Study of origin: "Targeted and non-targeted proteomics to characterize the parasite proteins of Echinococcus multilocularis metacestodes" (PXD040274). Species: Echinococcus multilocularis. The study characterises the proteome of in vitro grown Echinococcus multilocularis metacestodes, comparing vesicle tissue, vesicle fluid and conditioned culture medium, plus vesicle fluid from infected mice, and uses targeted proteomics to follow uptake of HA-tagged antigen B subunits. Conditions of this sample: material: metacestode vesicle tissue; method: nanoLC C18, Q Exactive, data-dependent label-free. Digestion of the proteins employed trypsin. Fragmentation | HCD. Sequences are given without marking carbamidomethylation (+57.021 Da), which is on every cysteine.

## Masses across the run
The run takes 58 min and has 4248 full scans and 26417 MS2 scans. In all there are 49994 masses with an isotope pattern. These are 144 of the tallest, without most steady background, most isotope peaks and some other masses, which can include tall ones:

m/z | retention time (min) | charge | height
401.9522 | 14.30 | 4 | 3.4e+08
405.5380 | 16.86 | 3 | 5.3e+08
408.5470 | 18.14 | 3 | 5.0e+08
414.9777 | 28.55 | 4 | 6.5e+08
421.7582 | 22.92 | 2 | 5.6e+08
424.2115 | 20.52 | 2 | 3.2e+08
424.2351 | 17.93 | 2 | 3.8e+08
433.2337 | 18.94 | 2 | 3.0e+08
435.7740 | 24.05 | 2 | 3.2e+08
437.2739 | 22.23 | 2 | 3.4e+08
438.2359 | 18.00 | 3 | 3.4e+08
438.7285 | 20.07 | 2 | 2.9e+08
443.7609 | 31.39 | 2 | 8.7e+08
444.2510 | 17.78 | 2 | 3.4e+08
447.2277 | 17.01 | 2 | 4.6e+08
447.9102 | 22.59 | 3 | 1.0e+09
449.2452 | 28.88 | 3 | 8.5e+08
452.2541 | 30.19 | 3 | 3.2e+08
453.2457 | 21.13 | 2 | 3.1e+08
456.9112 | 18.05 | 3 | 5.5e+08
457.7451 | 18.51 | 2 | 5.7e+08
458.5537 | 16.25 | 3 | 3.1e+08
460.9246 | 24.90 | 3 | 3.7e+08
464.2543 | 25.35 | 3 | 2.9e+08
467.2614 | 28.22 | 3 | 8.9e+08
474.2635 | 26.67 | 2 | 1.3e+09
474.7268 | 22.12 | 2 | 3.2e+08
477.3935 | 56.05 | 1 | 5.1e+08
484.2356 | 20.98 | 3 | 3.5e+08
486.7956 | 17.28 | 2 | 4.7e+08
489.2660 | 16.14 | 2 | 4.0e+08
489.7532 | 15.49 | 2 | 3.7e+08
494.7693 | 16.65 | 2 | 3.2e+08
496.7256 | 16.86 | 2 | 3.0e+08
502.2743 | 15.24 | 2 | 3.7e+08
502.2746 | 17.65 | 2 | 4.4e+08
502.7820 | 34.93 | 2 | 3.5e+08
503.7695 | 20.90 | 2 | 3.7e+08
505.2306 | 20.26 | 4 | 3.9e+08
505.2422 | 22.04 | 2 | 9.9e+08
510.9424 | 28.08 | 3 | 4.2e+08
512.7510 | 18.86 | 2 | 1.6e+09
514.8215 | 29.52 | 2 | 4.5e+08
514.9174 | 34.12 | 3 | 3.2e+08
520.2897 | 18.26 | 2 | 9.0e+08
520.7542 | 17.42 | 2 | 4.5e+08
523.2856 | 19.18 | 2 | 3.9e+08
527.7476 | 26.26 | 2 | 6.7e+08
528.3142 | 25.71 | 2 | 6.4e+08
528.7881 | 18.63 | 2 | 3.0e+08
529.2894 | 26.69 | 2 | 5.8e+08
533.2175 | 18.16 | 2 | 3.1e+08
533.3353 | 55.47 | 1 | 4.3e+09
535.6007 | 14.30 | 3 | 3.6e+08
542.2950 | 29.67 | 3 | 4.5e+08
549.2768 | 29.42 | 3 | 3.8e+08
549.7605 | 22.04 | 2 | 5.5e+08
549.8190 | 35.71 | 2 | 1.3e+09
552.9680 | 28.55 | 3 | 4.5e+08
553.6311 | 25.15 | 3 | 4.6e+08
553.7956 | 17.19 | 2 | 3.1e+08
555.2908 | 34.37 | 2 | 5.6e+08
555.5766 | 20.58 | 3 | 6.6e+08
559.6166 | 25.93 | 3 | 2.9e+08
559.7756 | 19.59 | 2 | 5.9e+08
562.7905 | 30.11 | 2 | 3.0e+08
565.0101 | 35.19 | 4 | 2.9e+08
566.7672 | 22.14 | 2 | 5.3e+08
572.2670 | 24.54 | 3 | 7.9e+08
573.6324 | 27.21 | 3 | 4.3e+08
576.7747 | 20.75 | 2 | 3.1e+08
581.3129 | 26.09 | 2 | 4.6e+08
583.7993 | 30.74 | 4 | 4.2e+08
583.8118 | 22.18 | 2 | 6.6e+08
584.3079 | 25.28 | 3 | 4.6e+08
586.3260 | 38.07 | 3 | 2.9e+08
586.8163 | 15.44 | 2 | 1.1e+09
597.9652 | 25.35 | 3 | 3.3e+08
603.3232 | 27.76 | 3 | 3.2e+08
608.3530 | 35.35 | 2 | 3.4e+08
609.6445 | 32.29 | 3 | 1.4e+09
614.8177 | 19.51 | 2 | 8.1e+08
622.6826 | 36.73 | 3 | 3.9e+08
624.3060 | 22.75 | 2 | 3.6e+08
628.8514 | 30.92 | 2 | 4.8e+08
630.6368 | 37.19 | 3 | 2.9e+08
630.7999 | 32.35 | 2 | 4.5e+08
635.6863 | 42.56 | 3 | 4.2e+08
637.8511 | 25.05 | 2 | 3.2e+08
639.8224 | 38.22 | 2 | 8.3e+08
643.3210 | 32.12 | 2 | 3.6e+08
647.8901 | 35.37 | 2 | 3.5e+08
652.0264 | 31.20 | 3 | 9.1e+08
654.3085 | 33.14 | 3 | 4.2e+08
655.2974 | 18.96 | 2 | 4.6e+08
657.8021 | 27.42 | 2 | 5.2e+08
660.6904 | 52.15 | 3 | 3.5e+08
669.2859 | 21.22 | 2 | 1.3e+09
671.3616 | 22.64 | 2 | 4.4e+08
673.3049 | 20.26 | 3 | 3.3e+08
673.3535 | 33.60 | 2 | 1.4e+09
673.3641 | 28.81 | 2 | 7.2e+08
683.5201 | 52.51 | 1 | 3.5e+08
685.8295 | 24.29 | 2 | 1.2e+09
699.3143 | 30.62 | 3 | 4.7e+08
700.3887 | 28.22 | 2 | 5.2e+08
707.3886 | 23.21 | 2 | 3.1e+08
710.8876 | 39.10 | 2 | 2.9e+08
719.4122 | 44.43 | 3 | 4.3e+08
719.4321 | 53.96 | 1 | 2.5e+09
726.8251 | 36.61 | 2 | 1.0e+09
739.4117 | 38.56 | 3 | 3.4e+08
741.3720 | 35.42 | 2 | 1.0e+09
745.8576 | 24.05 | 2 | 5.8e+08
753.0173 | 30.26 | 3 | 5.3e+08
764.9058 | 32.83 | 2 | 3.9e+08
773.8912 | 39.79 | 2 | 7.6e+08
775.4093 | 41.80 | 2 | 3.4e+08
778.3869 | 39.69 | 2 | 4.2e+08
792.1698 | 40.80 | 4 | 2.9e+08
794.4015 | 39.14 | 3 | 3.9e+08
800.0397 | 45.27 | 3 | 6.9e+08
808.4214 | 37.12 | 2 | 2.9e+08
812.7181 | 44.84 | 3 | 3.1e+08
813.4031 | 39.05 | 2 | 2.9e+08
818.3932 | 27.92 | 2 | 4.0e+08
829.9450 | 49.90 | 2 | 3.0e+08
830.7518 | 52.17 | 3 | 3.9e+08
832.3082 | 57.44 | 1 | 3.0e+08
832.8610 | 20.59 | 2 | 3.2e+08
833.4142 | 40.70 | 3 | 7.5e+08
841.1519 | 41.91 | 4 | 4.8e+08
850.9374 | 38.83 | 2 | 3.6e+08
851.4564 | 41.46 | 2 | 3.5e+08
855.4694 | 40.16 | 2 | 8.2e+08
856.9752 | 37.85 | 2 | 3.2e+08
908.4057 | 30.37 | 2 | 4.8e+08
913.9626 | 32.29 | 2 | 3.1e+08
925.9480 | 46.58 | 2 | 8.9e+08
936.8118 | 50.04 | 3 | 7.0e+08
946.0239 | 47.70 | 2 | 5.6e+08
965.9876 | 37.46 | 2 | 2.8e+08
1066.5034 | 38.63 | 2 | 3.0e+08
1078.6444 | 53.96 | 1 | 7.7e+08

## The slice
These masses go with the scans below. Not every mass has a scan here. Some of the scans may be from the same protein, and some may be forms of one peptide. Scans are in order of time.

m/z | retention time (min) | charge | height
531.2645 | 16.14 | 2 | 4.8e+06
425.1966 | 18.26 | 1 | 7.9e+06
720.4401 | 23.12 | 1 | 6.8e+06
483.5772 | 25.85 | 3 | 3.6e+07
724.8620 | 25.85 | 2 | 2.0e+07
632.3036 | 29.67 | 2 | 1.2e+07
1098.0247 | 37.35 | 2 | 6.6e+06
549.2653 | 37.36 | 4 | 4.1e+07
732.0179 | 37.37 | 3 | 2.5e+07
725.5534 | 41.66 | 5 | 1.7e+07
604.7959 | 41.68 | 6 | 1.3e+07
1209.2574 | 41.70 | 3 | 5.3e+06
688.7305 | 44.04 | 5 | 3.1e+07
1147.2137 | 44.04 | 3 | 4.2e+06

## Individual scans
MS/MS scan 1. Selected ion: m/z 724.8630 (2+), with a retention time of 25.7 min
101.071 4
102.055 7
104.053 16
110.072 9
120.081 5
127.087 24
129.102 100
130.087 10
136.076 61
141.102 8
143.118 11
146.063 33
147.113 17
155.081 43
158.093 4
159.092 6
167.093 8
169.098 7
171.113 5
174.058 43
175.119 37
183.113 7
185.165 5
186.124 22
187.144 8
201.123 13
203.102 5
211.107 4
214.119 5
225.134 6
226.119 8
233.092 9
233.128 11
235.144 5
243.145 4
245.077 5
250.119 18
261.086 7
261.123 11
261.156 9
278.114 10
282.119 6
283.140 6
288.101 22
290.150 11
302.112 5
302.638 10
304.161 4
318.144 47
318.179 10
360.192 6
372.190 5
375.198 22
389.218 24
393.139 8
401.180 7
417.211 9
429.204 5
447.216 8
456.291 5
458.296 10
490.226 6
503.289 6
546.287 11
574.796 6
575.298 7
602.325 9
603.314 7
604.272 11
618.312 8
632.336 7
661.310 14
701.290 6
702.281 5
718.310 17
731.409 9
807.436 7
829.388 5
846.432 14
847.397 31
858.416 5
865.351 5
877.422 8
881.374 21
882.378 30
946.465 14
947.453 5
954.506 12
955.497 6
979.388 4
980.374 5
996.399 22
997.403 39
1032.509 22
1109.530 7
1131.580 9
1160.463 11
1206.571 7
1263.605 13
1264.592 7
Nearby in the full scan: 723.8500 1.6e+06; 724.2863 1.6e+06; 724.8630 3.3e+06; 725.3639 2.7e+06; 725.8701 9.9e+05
Annotated peaks:
m/z 147.113: y1 +K
m/z 261.156: y2 +N
m/z 318.179: y3 +G
m/z 447.216: y4 +E
m/z 546.287: y5 +V
m/z 661.310: y6 +D
m/z 847.397: y7 +W
m/z 946.465: y8 +V
m/z 1109.530: y9 +Y
m/z 1206.571: y10 +P
m/z 1263.605: y11 +G
m/z 186.124: b2 +GK
m/z 243.145: b3 +G
m/z 602.325: b6 +PYV
m/z 129.102: y1-H2O
m/z 130.087: y1-NH3
m/z 429.204: y4-H2O
m/z 829.388: y7-H2O
m/z 169.098: b2-NH3
m/z 225.134: b3-H2O
m/z 226.119: b3-NH3
m/z 318.144: internal GPY
m/z 360.192: internal PYV
m/z 401.180: internal VWD
m/z 417.211: internal GPYV
m/z 102.055: imm(E)
m/z 136.076: imm(Y)
m/z 159.092: imm(W)
Interpretation: GKGPYVWDVEGNK
Confidence: firm
Next best: none
From: Ornithine aminotransferase (EmuJ_001032200, U6I0U1)

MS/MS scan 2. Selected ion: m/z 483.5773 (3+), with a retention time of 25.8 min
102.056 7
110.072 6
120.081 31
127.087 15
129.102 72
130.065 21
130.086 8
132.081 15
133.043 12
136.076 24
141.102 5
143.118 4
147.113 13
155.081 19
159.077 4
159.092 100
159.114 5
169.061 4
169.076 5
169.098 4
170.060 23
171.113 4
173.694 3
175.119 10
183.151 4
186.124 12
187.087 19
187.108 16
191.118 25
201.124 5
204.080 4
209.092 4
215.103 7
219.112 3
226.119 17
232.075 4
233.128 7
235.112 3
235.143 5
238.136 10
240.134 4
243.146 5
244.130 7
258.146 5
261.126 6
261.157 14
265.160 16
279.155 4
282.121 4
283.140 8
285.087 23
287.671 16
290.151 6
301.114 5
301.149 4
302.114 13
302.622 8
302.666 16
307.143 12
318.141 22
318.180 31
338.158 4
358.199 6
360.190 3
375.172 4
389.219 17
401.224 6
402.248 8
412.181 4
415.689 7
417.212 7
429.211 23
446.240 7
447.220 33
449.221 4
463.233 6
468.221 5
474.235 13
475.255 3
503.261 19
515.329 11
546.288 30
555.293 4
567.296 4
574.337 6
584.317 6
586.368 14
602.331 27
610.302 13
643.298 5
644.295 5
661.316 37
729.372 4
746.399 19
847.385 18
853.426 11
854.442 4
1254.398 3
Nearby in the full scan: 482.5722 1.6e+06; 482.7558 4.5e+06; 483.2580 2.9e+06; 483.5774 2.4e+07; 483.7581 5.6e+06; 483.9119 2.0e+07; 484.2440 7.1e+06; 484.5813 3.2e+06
The same neutral mass as scan 1, in a different charge state and at about the same time. Recurring here: scan 1's b3, b6, y1, y2, y3, y4, y5 and y6.
Annotated peaks:
m/z 147.113: y1 +K
m/z 261.157: y2 +N
m/z 318.180: y3 +G
m/z 447.220: y4 +E
m/z 546.288: y5 +V
m/z 661.316: y6 +D
m/z 186.124: b2 +GK
m/z 243.146: b3 +G
m/z 503.261: b5 +PY
m/z 602.331: b6 +V
m/z 129.102: y1-H2O
m/z 130.086: y1-NH3
m/z 244.130: y2-NH3
m/z 301.149: y3-NH3
m/z 429.211: y4-H2O
m/z 644.295: y6-NH3
m/z 415.689: y7-NH3 2+
m/z 169.098: b2-NH3
m/z 226.119: b3-NH3
m/z 584.317: b6-H2O
m/z 574.337: a6
m/z 301.114: internal EGN
m/z 360.190: internal PYV
m/z 417.212: internal GPYV
m/z 446.240: internal KGPY
m/z 449.221: internal YVW
m/z 102.056: imm(E)
m/z 136.076: imm(Y)
m/z 159.092: imm(W)
Interpretation: GKGPYVWDVEGNK
Confidence: firm
Next best: none
From: Ornithine aminotransferase (EmuJ_001032200, U6I0U1)
Probably mixed in: IGSVFGVCK, charge 2, m/z 483.76; its peaks: b2 171.113, b3 258.146, y2 307.143, y4 463.233, y5 610.302, y8 853.426

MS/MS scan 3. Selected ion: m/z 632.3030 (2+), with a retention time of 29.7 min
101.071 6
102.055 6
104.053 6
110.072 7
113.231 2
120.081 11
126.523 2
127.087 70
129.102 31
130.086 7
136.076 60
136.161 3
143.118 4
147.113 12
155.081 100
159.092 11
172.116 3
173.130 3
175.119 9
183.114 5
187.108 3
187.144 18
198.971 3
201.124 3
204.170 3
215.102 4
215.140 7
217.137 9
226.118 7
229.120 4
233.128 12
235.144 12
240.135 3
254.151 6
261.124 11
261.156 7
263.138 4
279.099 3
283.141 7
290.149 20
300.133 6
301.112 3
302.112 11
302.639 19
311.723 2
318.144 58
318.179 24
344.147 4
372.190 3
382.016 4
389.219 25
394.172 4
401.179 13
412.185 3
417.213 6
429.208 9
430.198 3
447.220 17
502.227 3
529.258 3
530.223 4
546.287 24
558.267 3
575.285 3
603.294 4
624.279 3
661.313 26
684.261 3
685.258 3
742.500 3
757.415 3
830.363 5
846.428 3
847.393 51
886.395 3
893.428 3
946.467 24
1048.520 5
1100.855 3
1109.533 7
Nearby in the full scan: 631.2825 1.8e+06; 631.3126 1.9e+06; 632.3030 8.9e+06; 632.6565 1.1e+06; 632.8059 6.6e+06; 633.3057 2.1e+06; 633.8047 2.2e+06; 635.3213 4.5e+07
Against scan 2, this peptide measures about 185.12 Da lighter. Recurring here: that scan's y1, y2, y3, y4, y5 and y6. Moved by the same mass: that scan's b5 to 318.144 (b3 here), b6 to 417.213 (b4 here).
Annotated peaks:
m/z 147.113: y1 +K
m/z 261.156: y2 +N
m/z 318.179: y3 +G
m/z 447.220: y4 +E
m/z 546.287: y5 +V
m/z 661.313: y6 +D
m/z 847.393: y7 +W
m/z 946.467: y8 +V
m/z 1109.533: y9 +Y
m/z 155.081: b2 +GP
m/z 318.144: b3 +Y
m/z 417.213: b4 +V
m/z 603.294: b5 +W
m/z 129.102: y1-H2O
m/z 130.086: y1-NH3
m/z 429.208: y4-H2O
m/z 430.198: y4-NH3
m/z 529.258: y5-NH3
m/z 830.363: y7-NH3
m/z 300.133: b3-H2O
m/z 127.087: a2
m/z 290.149: a3
m/z 389.219: a4
m/z 187.108: internal DV-CO
m/z 201.124: internal VE-CO
m/z 215.102: internal DV
m/z 229.120: internal VE
m/z 233.128: internal PY-CO
m/z 235.144: internal YV-CO
m/z 261.124: internal PY
m/z 263.138: internal YV
m/z 301.112: internal EGN
m/z 302.112: internal WD
m/z 344.147: internal DVE
m/z 401.179: internal VWD
m/z 530.223: internal WDVE
m/z 102.055: imm(E)
m/z 136.076: imm(Y)
m/z 159.092: imm(W)
Interpretation: GPYVWDVEGNK
Confidence: firm
Next best: none
From: Ornithine aminotransferase (EmuJ_001032200, U6I0U1)

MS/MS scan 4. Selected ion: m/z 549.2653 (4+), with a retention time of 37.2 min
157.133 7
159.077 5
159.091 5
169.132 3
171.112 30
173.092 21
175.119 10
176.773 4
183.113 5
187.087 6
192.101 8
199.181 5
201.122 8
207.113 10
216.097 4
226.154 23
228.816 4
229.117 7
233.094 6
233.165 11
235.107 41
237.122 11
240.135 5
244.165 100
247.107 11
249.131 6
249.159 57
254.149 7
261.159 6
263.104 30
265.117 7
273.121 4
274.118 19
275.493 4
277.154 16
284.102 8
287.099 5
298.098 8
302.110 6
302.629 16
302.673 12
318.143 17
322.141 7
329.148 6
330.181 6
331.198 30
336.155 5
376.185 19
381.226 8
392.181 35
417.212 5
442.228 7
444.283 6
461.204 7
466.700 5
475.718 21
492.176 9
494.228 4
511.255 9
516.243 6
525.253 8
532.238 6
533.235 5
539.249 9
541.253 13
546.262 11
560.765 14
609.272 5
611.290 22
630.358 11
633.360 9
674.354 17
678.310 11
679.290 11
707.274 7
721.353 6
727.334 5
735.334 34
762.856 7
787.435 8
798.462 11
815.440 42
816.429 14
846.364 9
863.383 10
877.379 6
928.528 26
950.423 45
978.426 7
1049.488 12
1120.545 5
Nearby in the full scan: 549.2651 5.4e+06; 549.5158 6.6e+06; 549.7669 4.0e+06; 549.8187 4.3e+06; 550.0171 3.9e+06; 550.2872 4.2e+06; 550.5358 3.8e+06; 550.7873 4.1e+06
Annotated peaks:
m/z 244.165: y2 +PK
m/z 381.226: y3 +H
m/z 541.253: y4 +C
m/z 678.310: y5 +H
m/z 735.334: y6 +G
m/z 863.383: y7 +Q
m/z 950.423: y8 +S
m/z 475.718: y8 2+
m/z 1049.488: y9 +V
m/z 525.253: y9 2+
m/z 1120.545: y10 +A
m/z 560.765: y10 2+
m/z 611.290: y11 2+ +T
m/z 277.154: b2 +YL
m/z 392.181: b3 +D
m/z 539.249: b4 +F
m/z 226.154: y2-H2O
m/z 846.364: y7-NH3
m/z 516.243: y9-H2O 2+
m/z 762.856: y14-H2O 2+
m/z 721.353: b6-H2O
m/z 249.159: a2
m/z 511.255: a4
m/z 273.121: internal SQG
m/z 318.143: internal AYT-H2O
m/z 322.141: internal SAY
m/z 336.155: internal AYT
m/z 376.185: internal LDF
m/z 492.176: internal GHCH
Interpretation: YLDFLSAYTAVSQGHCHPK
Confidence: firm
Next best: none
From: Ornithine aminotransferase (EmuJ_001032200, U6I0U1)
Probably mixed in: GILGQWISPK, charge 2, m/z 549.82; its peaks: b2 171.112, y3 331.198, y4 444.283, y5 630.358, y7 815.440, y8 928.528

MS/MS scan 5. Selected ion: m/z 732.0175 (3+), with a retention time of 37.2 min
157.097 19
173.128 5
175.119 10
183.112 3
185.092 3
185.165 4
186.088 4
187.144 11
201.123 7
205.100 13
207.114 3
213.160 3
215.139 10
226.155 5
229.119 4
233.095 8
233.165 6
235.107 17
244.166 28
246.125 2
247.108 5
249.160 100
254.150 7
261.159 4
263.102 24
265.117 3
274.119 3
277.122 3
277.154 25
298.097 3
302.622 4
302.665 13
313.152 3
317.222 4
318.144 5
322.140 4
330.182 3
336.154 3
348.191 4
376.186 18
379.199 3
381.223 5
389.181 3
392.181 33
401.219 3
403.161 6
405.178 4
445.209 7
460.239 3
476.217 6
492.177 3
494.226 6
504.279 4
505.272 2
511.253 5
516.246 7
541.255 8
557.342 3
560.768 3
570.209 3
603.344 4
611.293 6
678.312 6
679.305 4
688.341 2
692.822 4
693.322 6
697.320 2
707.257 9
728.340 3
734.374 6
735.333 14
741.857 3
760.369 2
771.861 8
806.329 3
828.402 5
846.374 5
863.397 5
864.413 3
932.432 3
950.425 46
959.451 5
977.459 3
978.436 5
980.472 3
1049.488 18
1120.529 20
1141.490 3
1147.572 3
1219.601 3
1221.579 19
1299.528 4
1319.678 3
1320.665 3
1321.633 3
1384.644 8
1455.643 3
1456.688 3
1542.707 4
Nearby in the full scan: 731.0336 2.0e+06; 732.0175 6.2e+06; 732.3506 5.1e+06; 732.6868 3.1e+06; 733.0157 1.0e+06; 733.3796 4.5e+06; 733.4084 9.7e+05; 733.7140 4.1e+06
The same neutral mass as scan 4, at another charge and at about the same time. Shared peaks include that scan's y5, y6, y7, y8, y9, y10, y10 2+ and y11 2+.
Annotated peaks:
m/z 244.166: y2 +PK
m/z 381.223: y3 +H
m/z 541.255: y4 +C
m/z 678.312: y5 +H
m/z 735.333: y6 +G
m/z 863.397: y7 +Q
m/z 950.425: y8 +S
m/z 1049.488: y9 +V
m/z 1120.529: y10 +A
m/z 560.768: y10 2+
m/z 1221.579: y11 +T
m/z 611.293: y11 2+
m/z 1384.644: y12 +Y
m/z 692.822: y12 2+
m/z 728.340: y13 2+ +A
m/z 1542.707: y14 +S
m/z 771.861: y14 2+
m/z 828.402: y15 2+ +L
m/z 959.451: y17 2+ +DF
m/z 277.154: b2 +YL
m/z 392.181: b3 +D
m/z 226.155: y2-H2O
m/z 846.374: y7-NH3
m/z 516.246: y9-H2O 2+
m/z 249.160: a2
m/z 173.128: internal LS-CO
m/z 183.112: internal LS-H2O
m/z 186.088: internal QG
m/z 201.123: internal LS
m/z 207.114: internal AY-CO
m/z 229.119: internal LD
m/z 233.165: internal FL-CO
m/z 235.107: internal AY
m/z 247.108: internal YT-H2O
m/z 261.159: internal FL
m/z 263.102: internal DF
m/z 265.117: internal YT
m/z 298.097: internal HC
m/z 318.144: internal AYT-H2O
m/z 322.140: internal SAY
m/z 330.182: internal FLS-H2O
m/z 336.154: internal AYT
m/z 348.191: internal FLS
m/z 376.186: internal LDF
m/z 492.177: internal GHCH
m/z 693.322: y12 2+ isotope
Interpretation: YLDFLSAYTAVSQGHCHPK
Confidence: firm
Next best: none
From: Ornithine aminotransferase (EmuJ_001032200, U6I0U1)

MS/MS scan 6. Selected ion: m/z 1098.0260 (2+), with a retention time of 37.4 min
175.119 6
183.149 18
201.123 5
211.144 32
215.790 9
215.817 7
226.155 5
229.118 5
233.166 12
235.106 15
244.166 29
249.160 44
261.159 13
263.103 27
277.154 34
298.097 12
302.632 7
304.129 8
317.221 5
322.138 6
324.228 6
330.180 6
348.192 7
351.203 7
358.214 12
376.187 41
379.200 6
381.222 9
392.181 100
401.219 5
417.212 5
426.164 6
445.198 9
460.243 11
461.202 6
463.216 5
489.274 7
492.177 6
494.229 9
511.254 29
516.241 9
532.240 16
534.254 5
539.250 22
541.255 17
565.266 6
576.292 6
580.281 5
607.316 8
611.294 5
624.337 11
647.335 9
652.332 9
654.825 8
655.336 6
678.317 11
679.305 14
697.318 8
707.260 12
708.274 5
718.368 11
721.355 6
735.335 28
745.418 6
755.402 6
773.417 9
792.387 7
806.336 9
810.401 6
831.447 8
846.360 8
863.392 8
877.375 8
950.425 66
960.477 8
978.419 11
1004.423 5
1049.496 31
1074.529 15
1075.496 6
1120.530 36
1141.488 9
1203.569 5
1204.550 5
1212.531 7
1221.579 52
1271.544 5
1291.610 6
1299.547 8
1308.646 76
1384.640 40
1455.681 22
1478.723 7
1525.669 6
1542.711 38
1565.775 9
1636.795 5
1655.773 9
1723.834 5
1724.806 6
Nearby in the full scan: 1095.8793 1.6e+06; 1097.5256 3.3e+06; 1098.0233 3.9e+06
Annotated peaks:
m/z 244.166: y2 +PK
m/z 381.222: y3 +H
m/z 541.255: y4 +C
m/z 678.317: y5 +H
m/z 735.335: y6 +G
m/z 863.392: y7 +Q
m/z 950.425: y8 +S
m/z 1049.496: y9 +V
m/z 1120.530: y10 +A
m/z 1221.579: y11 +T
m/z 611.294: y11 2+
m/z 1384.640: y12 +Y
m/z 1455.681: y13 +A
m/z 1542.711: y14 +S
m/z 277.154: b2 +YL
m/z 392.181: b3 +D
m/z 539.250: b4 +F
m/z 652.332: b5 +L
m/z 810.401: b7 +SA
m/z 226.155: y2-H2O
m/z 846.360: y7-NH3
m/z 516.241: y9-H2O 2+
m/z 1203.569: y11-H2O
m/z 1204.550: y11-NH3
m/z 1525.669: y14-NH3
m/z 721.355: b6-H2O
m/z 792.387: b7-H2O
m/z 249.160: a2
m/z 511.254: a4
m/z 624.337: a5
m/z 201.123: internal LS
m/z 229.118: internal LD
m/z 233.166: internal FL-CO
m/z 235.106: internal AY
m/z 261.159: internal FL
m/z 263.103: internal DF
m/z 298.097: internal HC
m/z 304.129: internal SAY-H2O
m/z 322.138: internal SAY
m/z 330.180: internal FLS-H2O
m/z 348.192: internal FLS
m/z 376.187: internal LDF
m/z 463.216: internal DFLS
m/z 489.274: internal LDFL
m/z 492.177: internal GHCH
Interpretation: YLDFLSAYTAVSQGHCHPK isolated at M+1
Confidence: firm
Next best: none
From: Ornithine aminotransferase (EmuJ_001032200, U6I0U1)

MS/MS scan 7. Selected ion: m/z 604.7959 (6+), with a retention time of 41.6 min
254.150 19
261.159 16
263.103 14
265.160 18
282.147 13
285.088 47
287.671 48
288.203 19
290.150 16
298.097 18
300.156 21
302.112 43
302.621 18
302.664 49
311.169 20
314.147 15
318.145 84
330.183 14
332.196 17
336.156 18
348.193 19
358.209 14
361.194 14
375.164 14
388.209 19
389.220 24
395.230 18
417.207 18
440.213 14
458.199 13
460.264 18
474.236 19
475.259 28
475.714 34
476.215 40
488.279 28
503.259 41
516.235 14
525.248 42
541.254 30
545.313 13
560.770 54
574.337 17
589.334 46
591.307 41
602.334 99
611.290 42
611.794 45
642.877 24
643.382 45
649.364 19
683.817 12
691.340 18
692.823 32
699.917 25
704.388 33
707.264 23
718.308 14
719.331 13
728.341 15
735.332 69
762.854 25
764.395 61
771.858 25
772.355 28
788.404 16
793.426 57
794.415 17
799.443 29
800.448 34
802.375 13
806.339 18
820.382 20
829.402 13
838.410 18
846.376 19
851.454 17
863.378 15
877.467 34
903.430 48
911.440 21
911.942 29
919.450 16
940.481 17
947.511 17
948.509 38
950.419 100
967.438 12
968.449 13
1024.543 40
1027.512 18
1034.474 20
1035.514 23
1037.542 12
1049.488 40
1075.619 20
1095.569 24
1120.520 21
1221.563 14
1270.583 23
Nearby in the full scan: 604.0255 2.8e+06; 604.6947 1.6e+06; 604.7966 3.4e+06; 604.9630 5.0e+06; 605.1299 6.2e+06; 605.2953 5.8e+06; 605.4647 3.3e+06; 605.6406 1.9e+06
Relative to scan 4, the neutral mass is about 1429.70 Da heavier. Shared peaks include scan 4's y6, y8, y8 2+, y9, y9 2+, y10, y10 2+ and y11 2+.
Annotated peaks:
m/z 541.254: y4
m/z 735.332: y6 +GH
m/z 950.419: y8 +SQ
m/z 475.714: y8 2+
m/z 1049.488: y9 +V
m/z 525.248: y9 2+
m/z 1120.520: y10 +A
m/z 560.770: y10 2+
m/z 1221.563: y11 +T
m/z 611.290: y11 2+
m/z 692.823: y12 2+ +Y
m/z 728.341: y13 2+ +A
m/z 771.858: y14 2+ +S
m/z 503.259: b5
m/z 602.334: b6 +V
m/z 788.404: b7 +W
m/z 903.430: b8 +D
m/z 911.440: b16 2+
m/z 718.308: y6-NH3
m/z 683.817: y12-H2O 2+
m/z 719.331: y13-H2O 2+
m/z 762.854: y14-H2O 2+
m/z 318.145: internal GPY
m/z 336.156: internal AYT
m/z 348.193: internal FLS
m/z 476.215: y8 2+ isotope
m/z 611.794: y11 2+ isotope
m/z 772.355: y14 2+ isotope
m/z 911.942: b16 2+ isotope
Interpretation: GKGPYVWDVEGNKYLDFLSAYTAVSQGHCHPK
Confidence: good
Next best: none
From: Ornithine aminotransferase (EmuJ_001032200, U6I0U1)
Probably mixed in: ATSPFLMVWR, charge 2, m/z 604.32; its peaks: y2 361.194, y3 460.264, y4 591.307, y5 704.388, y6 851.454, y7 948.509

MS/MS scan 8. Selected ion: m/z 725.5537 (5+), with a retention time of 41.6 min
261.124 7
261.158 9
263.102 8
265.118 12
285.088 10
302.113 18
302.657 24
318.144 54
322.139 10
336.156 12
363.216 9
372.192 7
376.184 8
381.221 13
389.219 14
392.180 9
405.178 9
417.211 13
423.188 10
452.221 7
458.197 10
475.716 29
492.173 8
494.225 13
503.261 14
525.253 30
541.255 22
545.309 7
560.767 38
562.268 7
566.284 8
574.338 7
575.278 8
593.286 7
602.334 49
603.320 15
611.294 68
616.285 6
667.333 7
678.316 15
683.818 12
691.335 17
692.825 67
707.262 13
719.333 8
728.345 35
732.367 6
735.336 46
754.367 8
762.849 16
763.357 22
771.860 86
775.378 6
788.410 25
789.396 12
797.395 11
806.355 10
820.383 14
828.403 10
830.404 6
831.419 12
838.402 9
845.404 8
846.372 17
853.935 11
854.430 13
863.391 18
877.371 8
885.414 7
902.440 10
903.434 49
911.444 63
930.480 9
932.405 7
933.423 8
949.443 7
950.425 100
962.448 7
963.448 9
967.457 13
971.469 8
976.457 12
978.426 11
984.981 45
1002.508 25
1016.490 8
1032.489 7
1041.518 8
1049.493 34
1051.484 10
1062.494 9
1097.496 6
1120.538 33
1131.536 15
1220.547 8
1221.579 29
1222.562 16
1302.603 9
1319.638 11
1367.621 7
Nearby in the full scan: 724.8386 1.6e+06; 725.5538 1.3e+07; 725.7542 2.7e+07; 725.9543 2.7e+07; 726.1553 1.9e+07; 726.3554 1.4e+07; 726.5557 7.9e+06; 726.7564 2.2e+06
The same neutral mass as scan 7, in a different charge state and at about the same time. The peaks in common include that scan's y9 2+, y10, y10 2+, y11, y11 2+, y12 2+, y13 2+ and y14 2+.
Annotated peaks:
m/z 381.221: y3 +HPK
m/z 541.255: y4 +C
m/z 678.316: y5 +H
m/z 735.336: y6 +G
m/z 863.391: y7 +Q
m/z 950.425: y8 +S
m/z 475.716: y8 2+
m/z 1049.493: y9 +V
m/z 525.253: y9 2+
m/z 1120.538: y10 +A
m/z 560.767: y10 2+
m/z 1221.579: y11 +T
m/z 611.294: y11 2+
m/z 692.825: y12 2+ +Y
m/z 728.345: y13 2+ +A
m/z 771.860: y14 2+ +S
m/z 828.403: y15 2+ +L
m/z 503.261: b5
m/z 602.334: b6 +V
m/z 788.410: b7 +W
m/z 903.434: b8 +D
m/z 452.221: b8 2+
m/z 1002.508: b9 +V
m/z 1131.536: b10 +E
m/z 566.284: b10 2+
m/z 1302.603: b12 +GN
m/z 797.395: b14 2+ +KY
m/z 853.935: b15 2+ +L
m/z 911.444: b16 2+ +D
m/z 984.981: b17 2+ +F
m/z 1041.518: b18 2+ +L
m/z 363.216: y3-H2O
m/z 846.372: y7-NH3
m/z 932.405: y8-H2O
m/z 1367.621: y12-NH3
m/z 683.818: y12-H2O 2+
m/z 719.333: y13-H2O 2+
m/z 762.849: y14-H2O 2+
m/z 763.357: y14-NH3 2+
m/z 885.414: b8-H2O
m/z 845.404: b15-NH3 2+
m/z 902.440: b16-H2O 2+
m/z 976.457: b17-NH3 2+
m/z 574.338: a6
m/z 261.124: internal PY
m/z 261.158: internal FL
m/z 263.102: internal DF
m/z 265.118: internal YT
m/z 302.113: internal WD
m/z 318.144: internal GPY
m/z 322.139: internal SAY
m/z 336.156: internal AYT
m/z 376.184: internal LDF
m/z 392.180: internal YLD
m/z 417.211: internal GPYV
m/z 423.188: internal SAYT
m/z 854.430: b15 2+ isotope
Interpretation: GKGPYVWDVEGNKYLDFLSAYTAVSQGHCHPK
Confidence: firm
Next best: none
From: Ornithine aminotransferase (EmuJ_001032200, U6I0U1)

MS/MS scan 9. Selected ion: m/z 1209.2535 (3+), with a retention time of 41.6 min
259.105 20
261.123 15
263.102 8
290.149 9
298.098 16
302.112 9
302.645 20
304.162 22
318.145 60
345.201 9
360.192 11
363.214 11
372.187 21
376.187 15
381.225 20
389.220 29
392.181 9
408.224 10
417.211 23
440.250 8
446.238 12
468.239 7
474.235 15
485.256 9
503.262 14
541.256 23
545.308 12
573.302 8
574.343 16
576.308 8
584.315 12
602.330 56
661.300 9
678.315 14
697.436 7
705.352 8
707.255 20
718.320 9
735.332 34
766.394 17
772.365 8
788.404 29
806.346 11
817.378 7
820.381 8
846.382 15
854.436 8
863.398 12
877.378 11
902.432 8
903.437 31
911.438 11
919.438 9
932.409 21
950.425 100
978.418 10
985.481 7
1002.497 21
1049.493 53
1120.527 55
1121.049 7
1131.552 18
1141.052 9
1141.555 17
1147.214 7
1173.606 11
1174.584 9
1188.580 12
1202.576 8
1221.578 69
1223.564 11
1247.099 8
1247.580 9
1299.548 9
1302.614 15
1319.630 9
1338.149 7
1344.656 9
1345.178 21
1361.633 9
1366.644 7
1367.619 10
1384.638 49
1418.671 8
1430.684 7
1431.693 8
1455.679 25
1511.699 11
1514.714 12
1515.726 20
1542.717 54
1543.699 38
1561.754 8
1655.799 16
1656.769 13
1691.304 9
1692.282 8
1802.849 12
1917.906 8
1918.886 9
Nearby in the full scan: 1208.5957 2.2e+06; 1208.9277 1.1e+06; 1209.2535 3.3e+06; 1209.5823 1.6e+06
Annotated peaks:
m/z 381.225: y3 +HPK
m/z 541.256: y4 +C
m/z 678.315: y5 +H
m/z 735.332: y6 +G
m/z 863.398: y7 +Q
m/z 950.425: y8 +S
m/z 1049.493: y9 +V
m/z 1120.527: y10 +A
m/z 1221.578: y11 +T
m/z 1384.638: y12 +Y
m/z 1455.679: y13 +A
m/z 1542.717: y14 +S
m/z 1655.799: y15 +L
m/z 1802.849: y16 +F
m/z 1917.906: y17 +D
m/z 1247.099: y22 2+
m/z 1418.671: y25 2+ +DVE
m/z 1511.699: y26 2+ +W
m/z 1691.304: y29 2+ +PYV
m/z 503.262: b5
m/z 602.330: b6 +V
m/z 788.404: b7 +W
m/z 903.437: b8 +D
m/z 1002.497: b9 +V
m/z 1131.552: b10 +E
m/z 1188.580: b11 +G
m/z 1302.614: b12 +N
m/z 1430.684: b13 +K
m/z 911.438: b16 2+ +YLD
m/z 363.214: y3-H2O
m/z 718.320: y6-NH3
m/z 846.382: y7-NH3
m/z 932.409: y8-H2O
m/z 1366.644: y12-H2O
m/z 1367.619: y12-NH3
m/z 485.256: b5-H2O
m/z 584.315: b6-H2O
m/z 985.481: b9-NH3
m/z 902.432: b16-H2O 2+
m/z 1202.576: precursor-H2O 3+
m/z 261.123: internal PY
m/z 263.102: internal DF
m/z 298.098: internal HC
m/z 302.112: internal WD
m/z 318.145: internal GPY
m/z 360.192: internal PYV
m/z 372.187: internal VSQG
m/z 376.187: internal LDF
m/z 392.181: internal YLD
m/z 417.211: internal GPYV
m/z 446.238: internal KGPY
m/z 661.300: internal PYVWD
m/z 1431.693: b13 isotope
Interpretation: GKGPYVWDVEGNKYLDFLSAYTAVSQGHCHPK isolated at M+2
Confidence: firm
Next best: none
From: Ornithine aminotransferase (EmuJ_001032200, U6I0U1)

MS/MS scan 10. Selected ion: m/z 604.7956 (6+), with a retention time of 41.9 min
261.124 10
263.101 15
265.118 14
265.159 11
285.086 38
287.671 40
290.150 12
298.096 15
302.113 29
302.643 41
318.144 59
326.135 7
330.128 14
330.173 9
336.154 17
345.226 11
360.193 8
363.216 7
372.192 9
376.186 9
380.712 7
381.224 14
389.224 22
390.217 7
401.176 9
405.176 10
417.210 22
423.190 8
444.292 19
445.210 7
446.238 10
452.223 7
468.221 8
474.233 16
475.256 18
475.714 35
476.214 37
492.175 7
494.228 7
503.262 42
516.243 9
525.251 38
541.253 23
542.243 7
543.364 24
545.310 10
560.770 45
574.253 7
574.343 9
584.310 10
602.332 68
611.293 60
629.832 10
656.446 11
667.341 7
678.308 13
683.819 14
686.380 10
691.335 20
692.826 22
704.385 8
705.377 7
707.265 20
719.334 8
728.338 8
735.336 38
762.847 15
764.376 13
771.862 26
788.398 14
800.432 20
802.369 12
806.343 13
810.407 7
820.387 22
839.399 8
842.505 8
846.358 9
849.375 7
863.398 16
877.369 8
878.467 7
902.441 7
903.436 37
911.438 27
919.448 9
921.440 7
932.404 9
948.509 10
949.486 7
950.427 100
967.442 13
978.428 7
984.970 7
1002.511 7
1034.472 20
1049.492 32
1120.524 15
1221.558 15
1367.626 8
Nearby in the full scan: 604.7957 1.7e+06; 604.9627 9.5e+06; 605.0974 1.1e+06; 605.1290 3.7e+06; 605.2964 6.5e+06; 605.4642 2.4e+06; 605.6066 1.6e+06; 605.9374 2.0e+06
Same precursor as scan 7 and at about the same time. The peaks in common include scan 7's y9 2+, y10, y10 2+, y11, y11 2+, y12 2+, y13 2+ and y14 2+.
Annotated peaks:
m/z 381.224: y3 +HPK
m/z 541.253: y4 +C
m/z 678.308: y5 +H
m/z 735.336: y6 +G
m/z 863.398: y7 +Q
m/z 950.427: y8 +S
m/z 475.714: y8 2+
m/z 1049.492: y9 +V
m/z 525.251: y9 2+
m/z 1120.524: y10 +A
m/z 560.770: y10 2+
m/z 1221.558: y11 +T
m/z 611.293: y11 2+
m/z 692.826: y12 2+ +Y
m/z 728.338: y13 2+ +A
m/z 771.862: y14 2+ +S
m/z 503.262: b5
m/z 602.332: b6 +V
m/z 788.398: b7 +W
m/z 903.436: b8 +D
m/z 452.223: b8 2+
m/z 1002.511: b9 +V
m/z 911.438: b16 2+
m/z 984.970: b17 2+ +F
m/z 363.216: y3-H2O
m/z 846.358: y7-NH3
m/z 932.404: y8-H2O
m/z 516.243: y9-H2O 2+
m/z 1367.626: y12-NH3
m/z 683.819: y12-H2O 2+
m/z 719.334: y13-H2O 2+
m/z 762.847: y14-H2O 2+
m/z 584.310: b6-H2O
m/z 902.441: b16-H2O 2+
m/z 261.124: internal PY
m/z 263.101: internal DF
m/z 265.118: internal YT
m/z 298.096: internal HC
m/z 302.113: internal WD
m/z 318.144: internal GPY
m/z 336.154: internal AYT
m/z 360.193: internal PYV
m/z 376.186: internal LDF
m/z 417.210: internal GPYV
m/z 423.190: internal SAYT
m/z 446.238: internal KGPY
m/z 492.175: internal GHCH
m/z 476.214: y8 2+ isotope
Interpretation: GKGPYVWDVEGNKYLDFLSAYTAVSQGHCHPK
Confidence: firm
Next best: none
From: Ornithine aminotransferase (EmuJ_001032200, U6I0U1)

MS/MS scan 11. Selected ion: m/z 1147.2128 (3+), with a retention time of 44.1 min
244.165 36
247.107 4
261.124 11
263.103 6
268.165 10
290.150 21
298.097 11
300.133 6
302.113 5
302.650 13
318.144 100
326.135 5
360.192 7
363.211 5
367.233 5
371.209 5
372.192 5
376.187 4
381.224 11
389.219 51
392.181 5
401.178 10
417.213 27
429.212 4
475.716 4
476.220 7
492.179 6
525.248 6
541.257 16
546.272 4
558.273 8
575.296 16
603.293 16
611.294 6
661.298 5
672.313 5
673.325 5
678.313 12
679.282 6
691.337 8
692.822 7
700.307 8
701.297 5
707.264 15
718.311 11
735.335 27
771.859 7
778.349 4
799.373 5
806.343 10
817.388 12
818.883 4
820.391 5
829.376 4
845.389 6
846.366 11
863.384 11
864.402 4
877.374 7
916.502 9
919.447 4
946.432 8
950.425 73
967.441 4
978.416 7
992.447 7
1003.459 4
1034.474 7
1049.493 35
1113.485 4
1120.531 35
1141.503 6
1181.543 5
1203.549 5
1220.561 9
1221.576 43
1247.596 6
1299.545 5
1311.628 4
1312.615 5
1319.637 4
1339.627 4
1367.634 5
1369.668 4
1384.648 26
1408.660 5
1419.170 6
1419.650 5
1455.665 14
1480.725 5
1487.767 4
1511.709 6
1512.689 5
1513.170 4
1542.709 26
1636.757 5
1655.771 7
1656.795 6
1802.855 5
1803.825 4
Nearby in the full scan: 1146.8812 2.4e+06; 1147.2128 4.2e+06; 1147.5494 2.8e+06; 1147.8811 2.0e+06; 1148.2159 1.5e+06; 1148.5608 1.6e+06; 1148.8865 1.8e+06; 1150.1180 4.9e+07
Annotated peaks:
m/z 244.165: y2 +PK
m/z 381.224: y3 +H
m/z 541.257: y4 +C
m/z 678.313: y5 +H
m/z 735.335: y6 +G
m/z 863.384: y7 +Q
m/z 950.425: y8 +S
m/z 475.716: y8 2+
m/z 1049.493: y9 +V
m/z 525.248: y9 2+
m/z 1120.531: y10 +A
m/z 1221.576: y11 +T
m/z 611.294: y11 2+
m/z 1384.648: y12 +Y
m/z 692.822: y12 2+
m/z 1455.665: y13 +A
m/z 1542.709: y14 +S
m/z 771.859: y14 2+
m/z 1802.855: y16 +FL
m/z 1311.628: y23 2+
m/z 1511.709: y26 2+ +WDV
m/z 318.144: b3 +GPY
m/z 417.213: b4 +V
m/z 603.293: b5 +W
m/z 718.311: b6 +D
m/z 817.388: b7 +V
m/z 946.432: b8 +E
m/z 1003.459: b9 +G
m/z 1408.660: b12 +NKY
m/z 1636.757: b14 +LD
m/z 818.883: b14 2+
m/z 363.211: y3-H2O
m/z 846.366: y7-NH3
m/z 300.133: b3-H2O
m/z 700.307: b6-H2O
m/z 799.373: b7-H2O
m/z 290.150: a3
m/z 389.219: a4
m/z 575.296: a5
m/z 261.124: internal PY
m/z 263.103: internal DF
m/z 298.097: internal HC
m/z 302.113: internal WD
m/z 360.192: internal PYV
m/z 376.187: internal LDF
m/z 392.181: internal YLD
m/z 429.212: internal EGNK
m/z 492.179: internal GHCH
m/z 546.272: internal PYVW
m/z 661.298: internal PYVWD
m/z 476.220: y8 2+ isotope
Interpretation: GPYVWDVEGNKYLDFLSAYTAVSQGHCHPK isolated at M+1
Confidence: firm
Next best: none
From: Ornithine aminotransferase (EmuJ_001032200, U6I0U1)

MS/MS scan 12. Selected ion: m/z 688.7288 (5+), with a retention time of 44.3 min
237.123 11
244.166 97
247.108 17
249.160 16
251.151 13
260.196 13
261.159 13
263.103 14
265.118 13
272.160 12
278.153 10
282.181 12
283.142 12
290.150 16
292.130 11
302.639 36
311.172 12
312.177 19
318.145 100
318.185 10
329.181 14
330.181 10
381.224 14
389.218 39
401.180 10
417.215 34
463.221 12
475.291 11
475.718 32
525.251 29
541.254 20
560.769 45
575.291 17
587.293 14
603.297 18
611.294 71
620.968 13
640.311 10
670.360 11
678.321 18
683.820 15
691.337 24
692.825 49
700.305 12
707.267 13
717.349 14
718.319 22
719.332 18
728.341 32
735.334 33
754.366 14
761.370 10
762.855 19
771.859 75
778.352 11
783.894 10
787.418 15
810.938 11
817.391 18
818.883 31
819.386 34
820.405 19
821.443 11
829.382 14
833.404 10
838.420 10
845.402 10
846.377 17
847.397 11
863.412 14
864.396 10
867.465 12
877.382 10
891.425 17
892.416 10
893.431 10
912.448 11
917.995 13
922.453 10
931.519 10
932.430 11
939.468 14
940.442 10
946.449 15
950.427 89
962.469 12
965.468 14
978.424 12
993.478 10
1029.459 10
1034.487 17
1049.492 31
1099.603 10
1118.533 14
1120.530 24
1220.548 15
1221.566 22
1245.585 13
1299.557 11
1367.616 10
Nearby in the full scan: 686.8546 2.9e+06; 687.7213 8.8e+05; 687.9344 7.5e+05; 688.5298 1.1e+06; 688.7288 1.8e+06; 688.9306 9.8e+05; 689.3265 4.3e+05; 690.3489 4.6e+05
Annotated peaks:
m/z 244.166: y2 +PK
m/z 381.224: y3 +H
m/z 541.254: y4 +C
m/z 678.321: y5 +H
m/z 735.334: y6 +G
m/z 950.427: y8 +SQ
m/z 475.718: y8 2+
m/z 1049.492: y9 +V
m/z 525.251: y9 2+
m/z 1120.530: y10 +A
m/z 560.769: y10 2+
m/z 1221.566: y11 +T
m/z 611.294: y11 2+
m/z 692.825: y12 2+ +Y
m/z 728.341: y13 2+ +A
m/z 771.859: y14 2+ +S
m/z 318.145: b3 +GPY
m/z 417.215: b4 +V
m/z 603.297: b5 +W
m/z 718.319: b6 +D
m/z 817.391: b7 +V
m/z 1245.585: b11
m/z 761.370: b13 2+ +YL
m/z 818.883: b14 2+ +D
m/z 892.416: b15 2+ +F
m/z 846.377: y7-NH3
m/z 1367.616: y12-NH3
m/z 683.820: y12-H2O 2+
m/z 719.332: y13-H2O 2+
m/z 762.855: y14-H2O 2+
m/z 819.386: y15-H2O 2+
m/z 893.431: y16-NH3 2+
m/z 700.305: b6-H2O
m/z 940.442: b16-NH3 2+
m/z 290.150: a3
m/z 389.218: a4
m/z 237.123: internal YT-CO
m/z 247.108: internal YT-H2O
m/z 261.159: internal FL
m/z 263.103: internal DF
m/z 265.118: internal YT
m/z 272.160: internal LSA
m/z 401.180: internal VWD
m/z 463.221: internal DFLS
Interpretation: GPYVWDVEGNKYLDFLSAYTAVSQGHCHPK isolated at M+1
Confidence: firm
Next best: none
From: Ornithine aminotransferase (EmuJ_001032200, U6I0U1)

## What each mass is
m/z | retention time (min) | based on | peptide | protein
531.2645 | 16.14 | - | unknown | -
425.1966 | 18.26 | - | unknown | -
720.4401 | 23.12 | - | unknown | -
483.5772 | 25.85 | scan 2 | GKGPYVWDVEGNK | Ornithine aminotransferase (U6I0U1)
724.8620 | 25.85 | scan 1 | GKGPYVWDVEGNK | Ornithine aminotransferase (U6I0U1)
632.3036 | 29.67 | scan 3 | GPYVWDVEGNK | Ornithine aminotransferase (U6I0U1)
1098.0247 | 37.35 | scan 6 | YLDFLSAYTAVSQGHCHPK isolated at M+1 | Ornithine aminotransferase (U6I0U1)
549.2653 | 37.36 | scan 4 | YLDFLSAYTAVSQGHCHPK | Ornithine aminotransferase (U6I0U1)
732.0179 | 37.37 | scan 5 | YLDFLSAYTAVSQGHCHPK | Ornithine aminotransferase (U6I0U1)
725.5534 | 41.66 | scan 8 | GKGPYVWDVEGNKYLDFLSAYTAVSQGHCHPK | Ornithine aminotransferase (U6I0U1)
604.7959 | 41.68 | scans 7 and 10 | GKGPYVWDVEGNKYLDFLSAYTAVSQGHCHPK | Ornithine aminotransferase (U6I0U1)
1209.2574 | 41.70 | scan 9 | GKGPYVWDVEGNKYLDFLSAYTAVSQGHCHPK isolated at M+2 | Ornithine aminotransferase (U6I0U1)
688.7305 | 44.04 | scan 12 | GPYVWDVEGNKYLDFLSAYTAVSQGHCHPK isolated at M+1 | Ornithine aminotransferase (U6I0U1)
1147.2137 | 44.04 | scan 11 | GPYVWDVEGNKYLDFLSAYTAVSQGHCHPK isolated at M+1 | Ornithine aminotransferase (U6I0U1)

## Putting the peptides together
- Scans 1, 2, 3, 4, 5, 6, 7, 8, 9, 10, 11 and 12: 5 peptides of Ornithine aminotransferase (EmuJ_001032200, U6I0U1). These scans cover residues 37-68 of its 412 residues.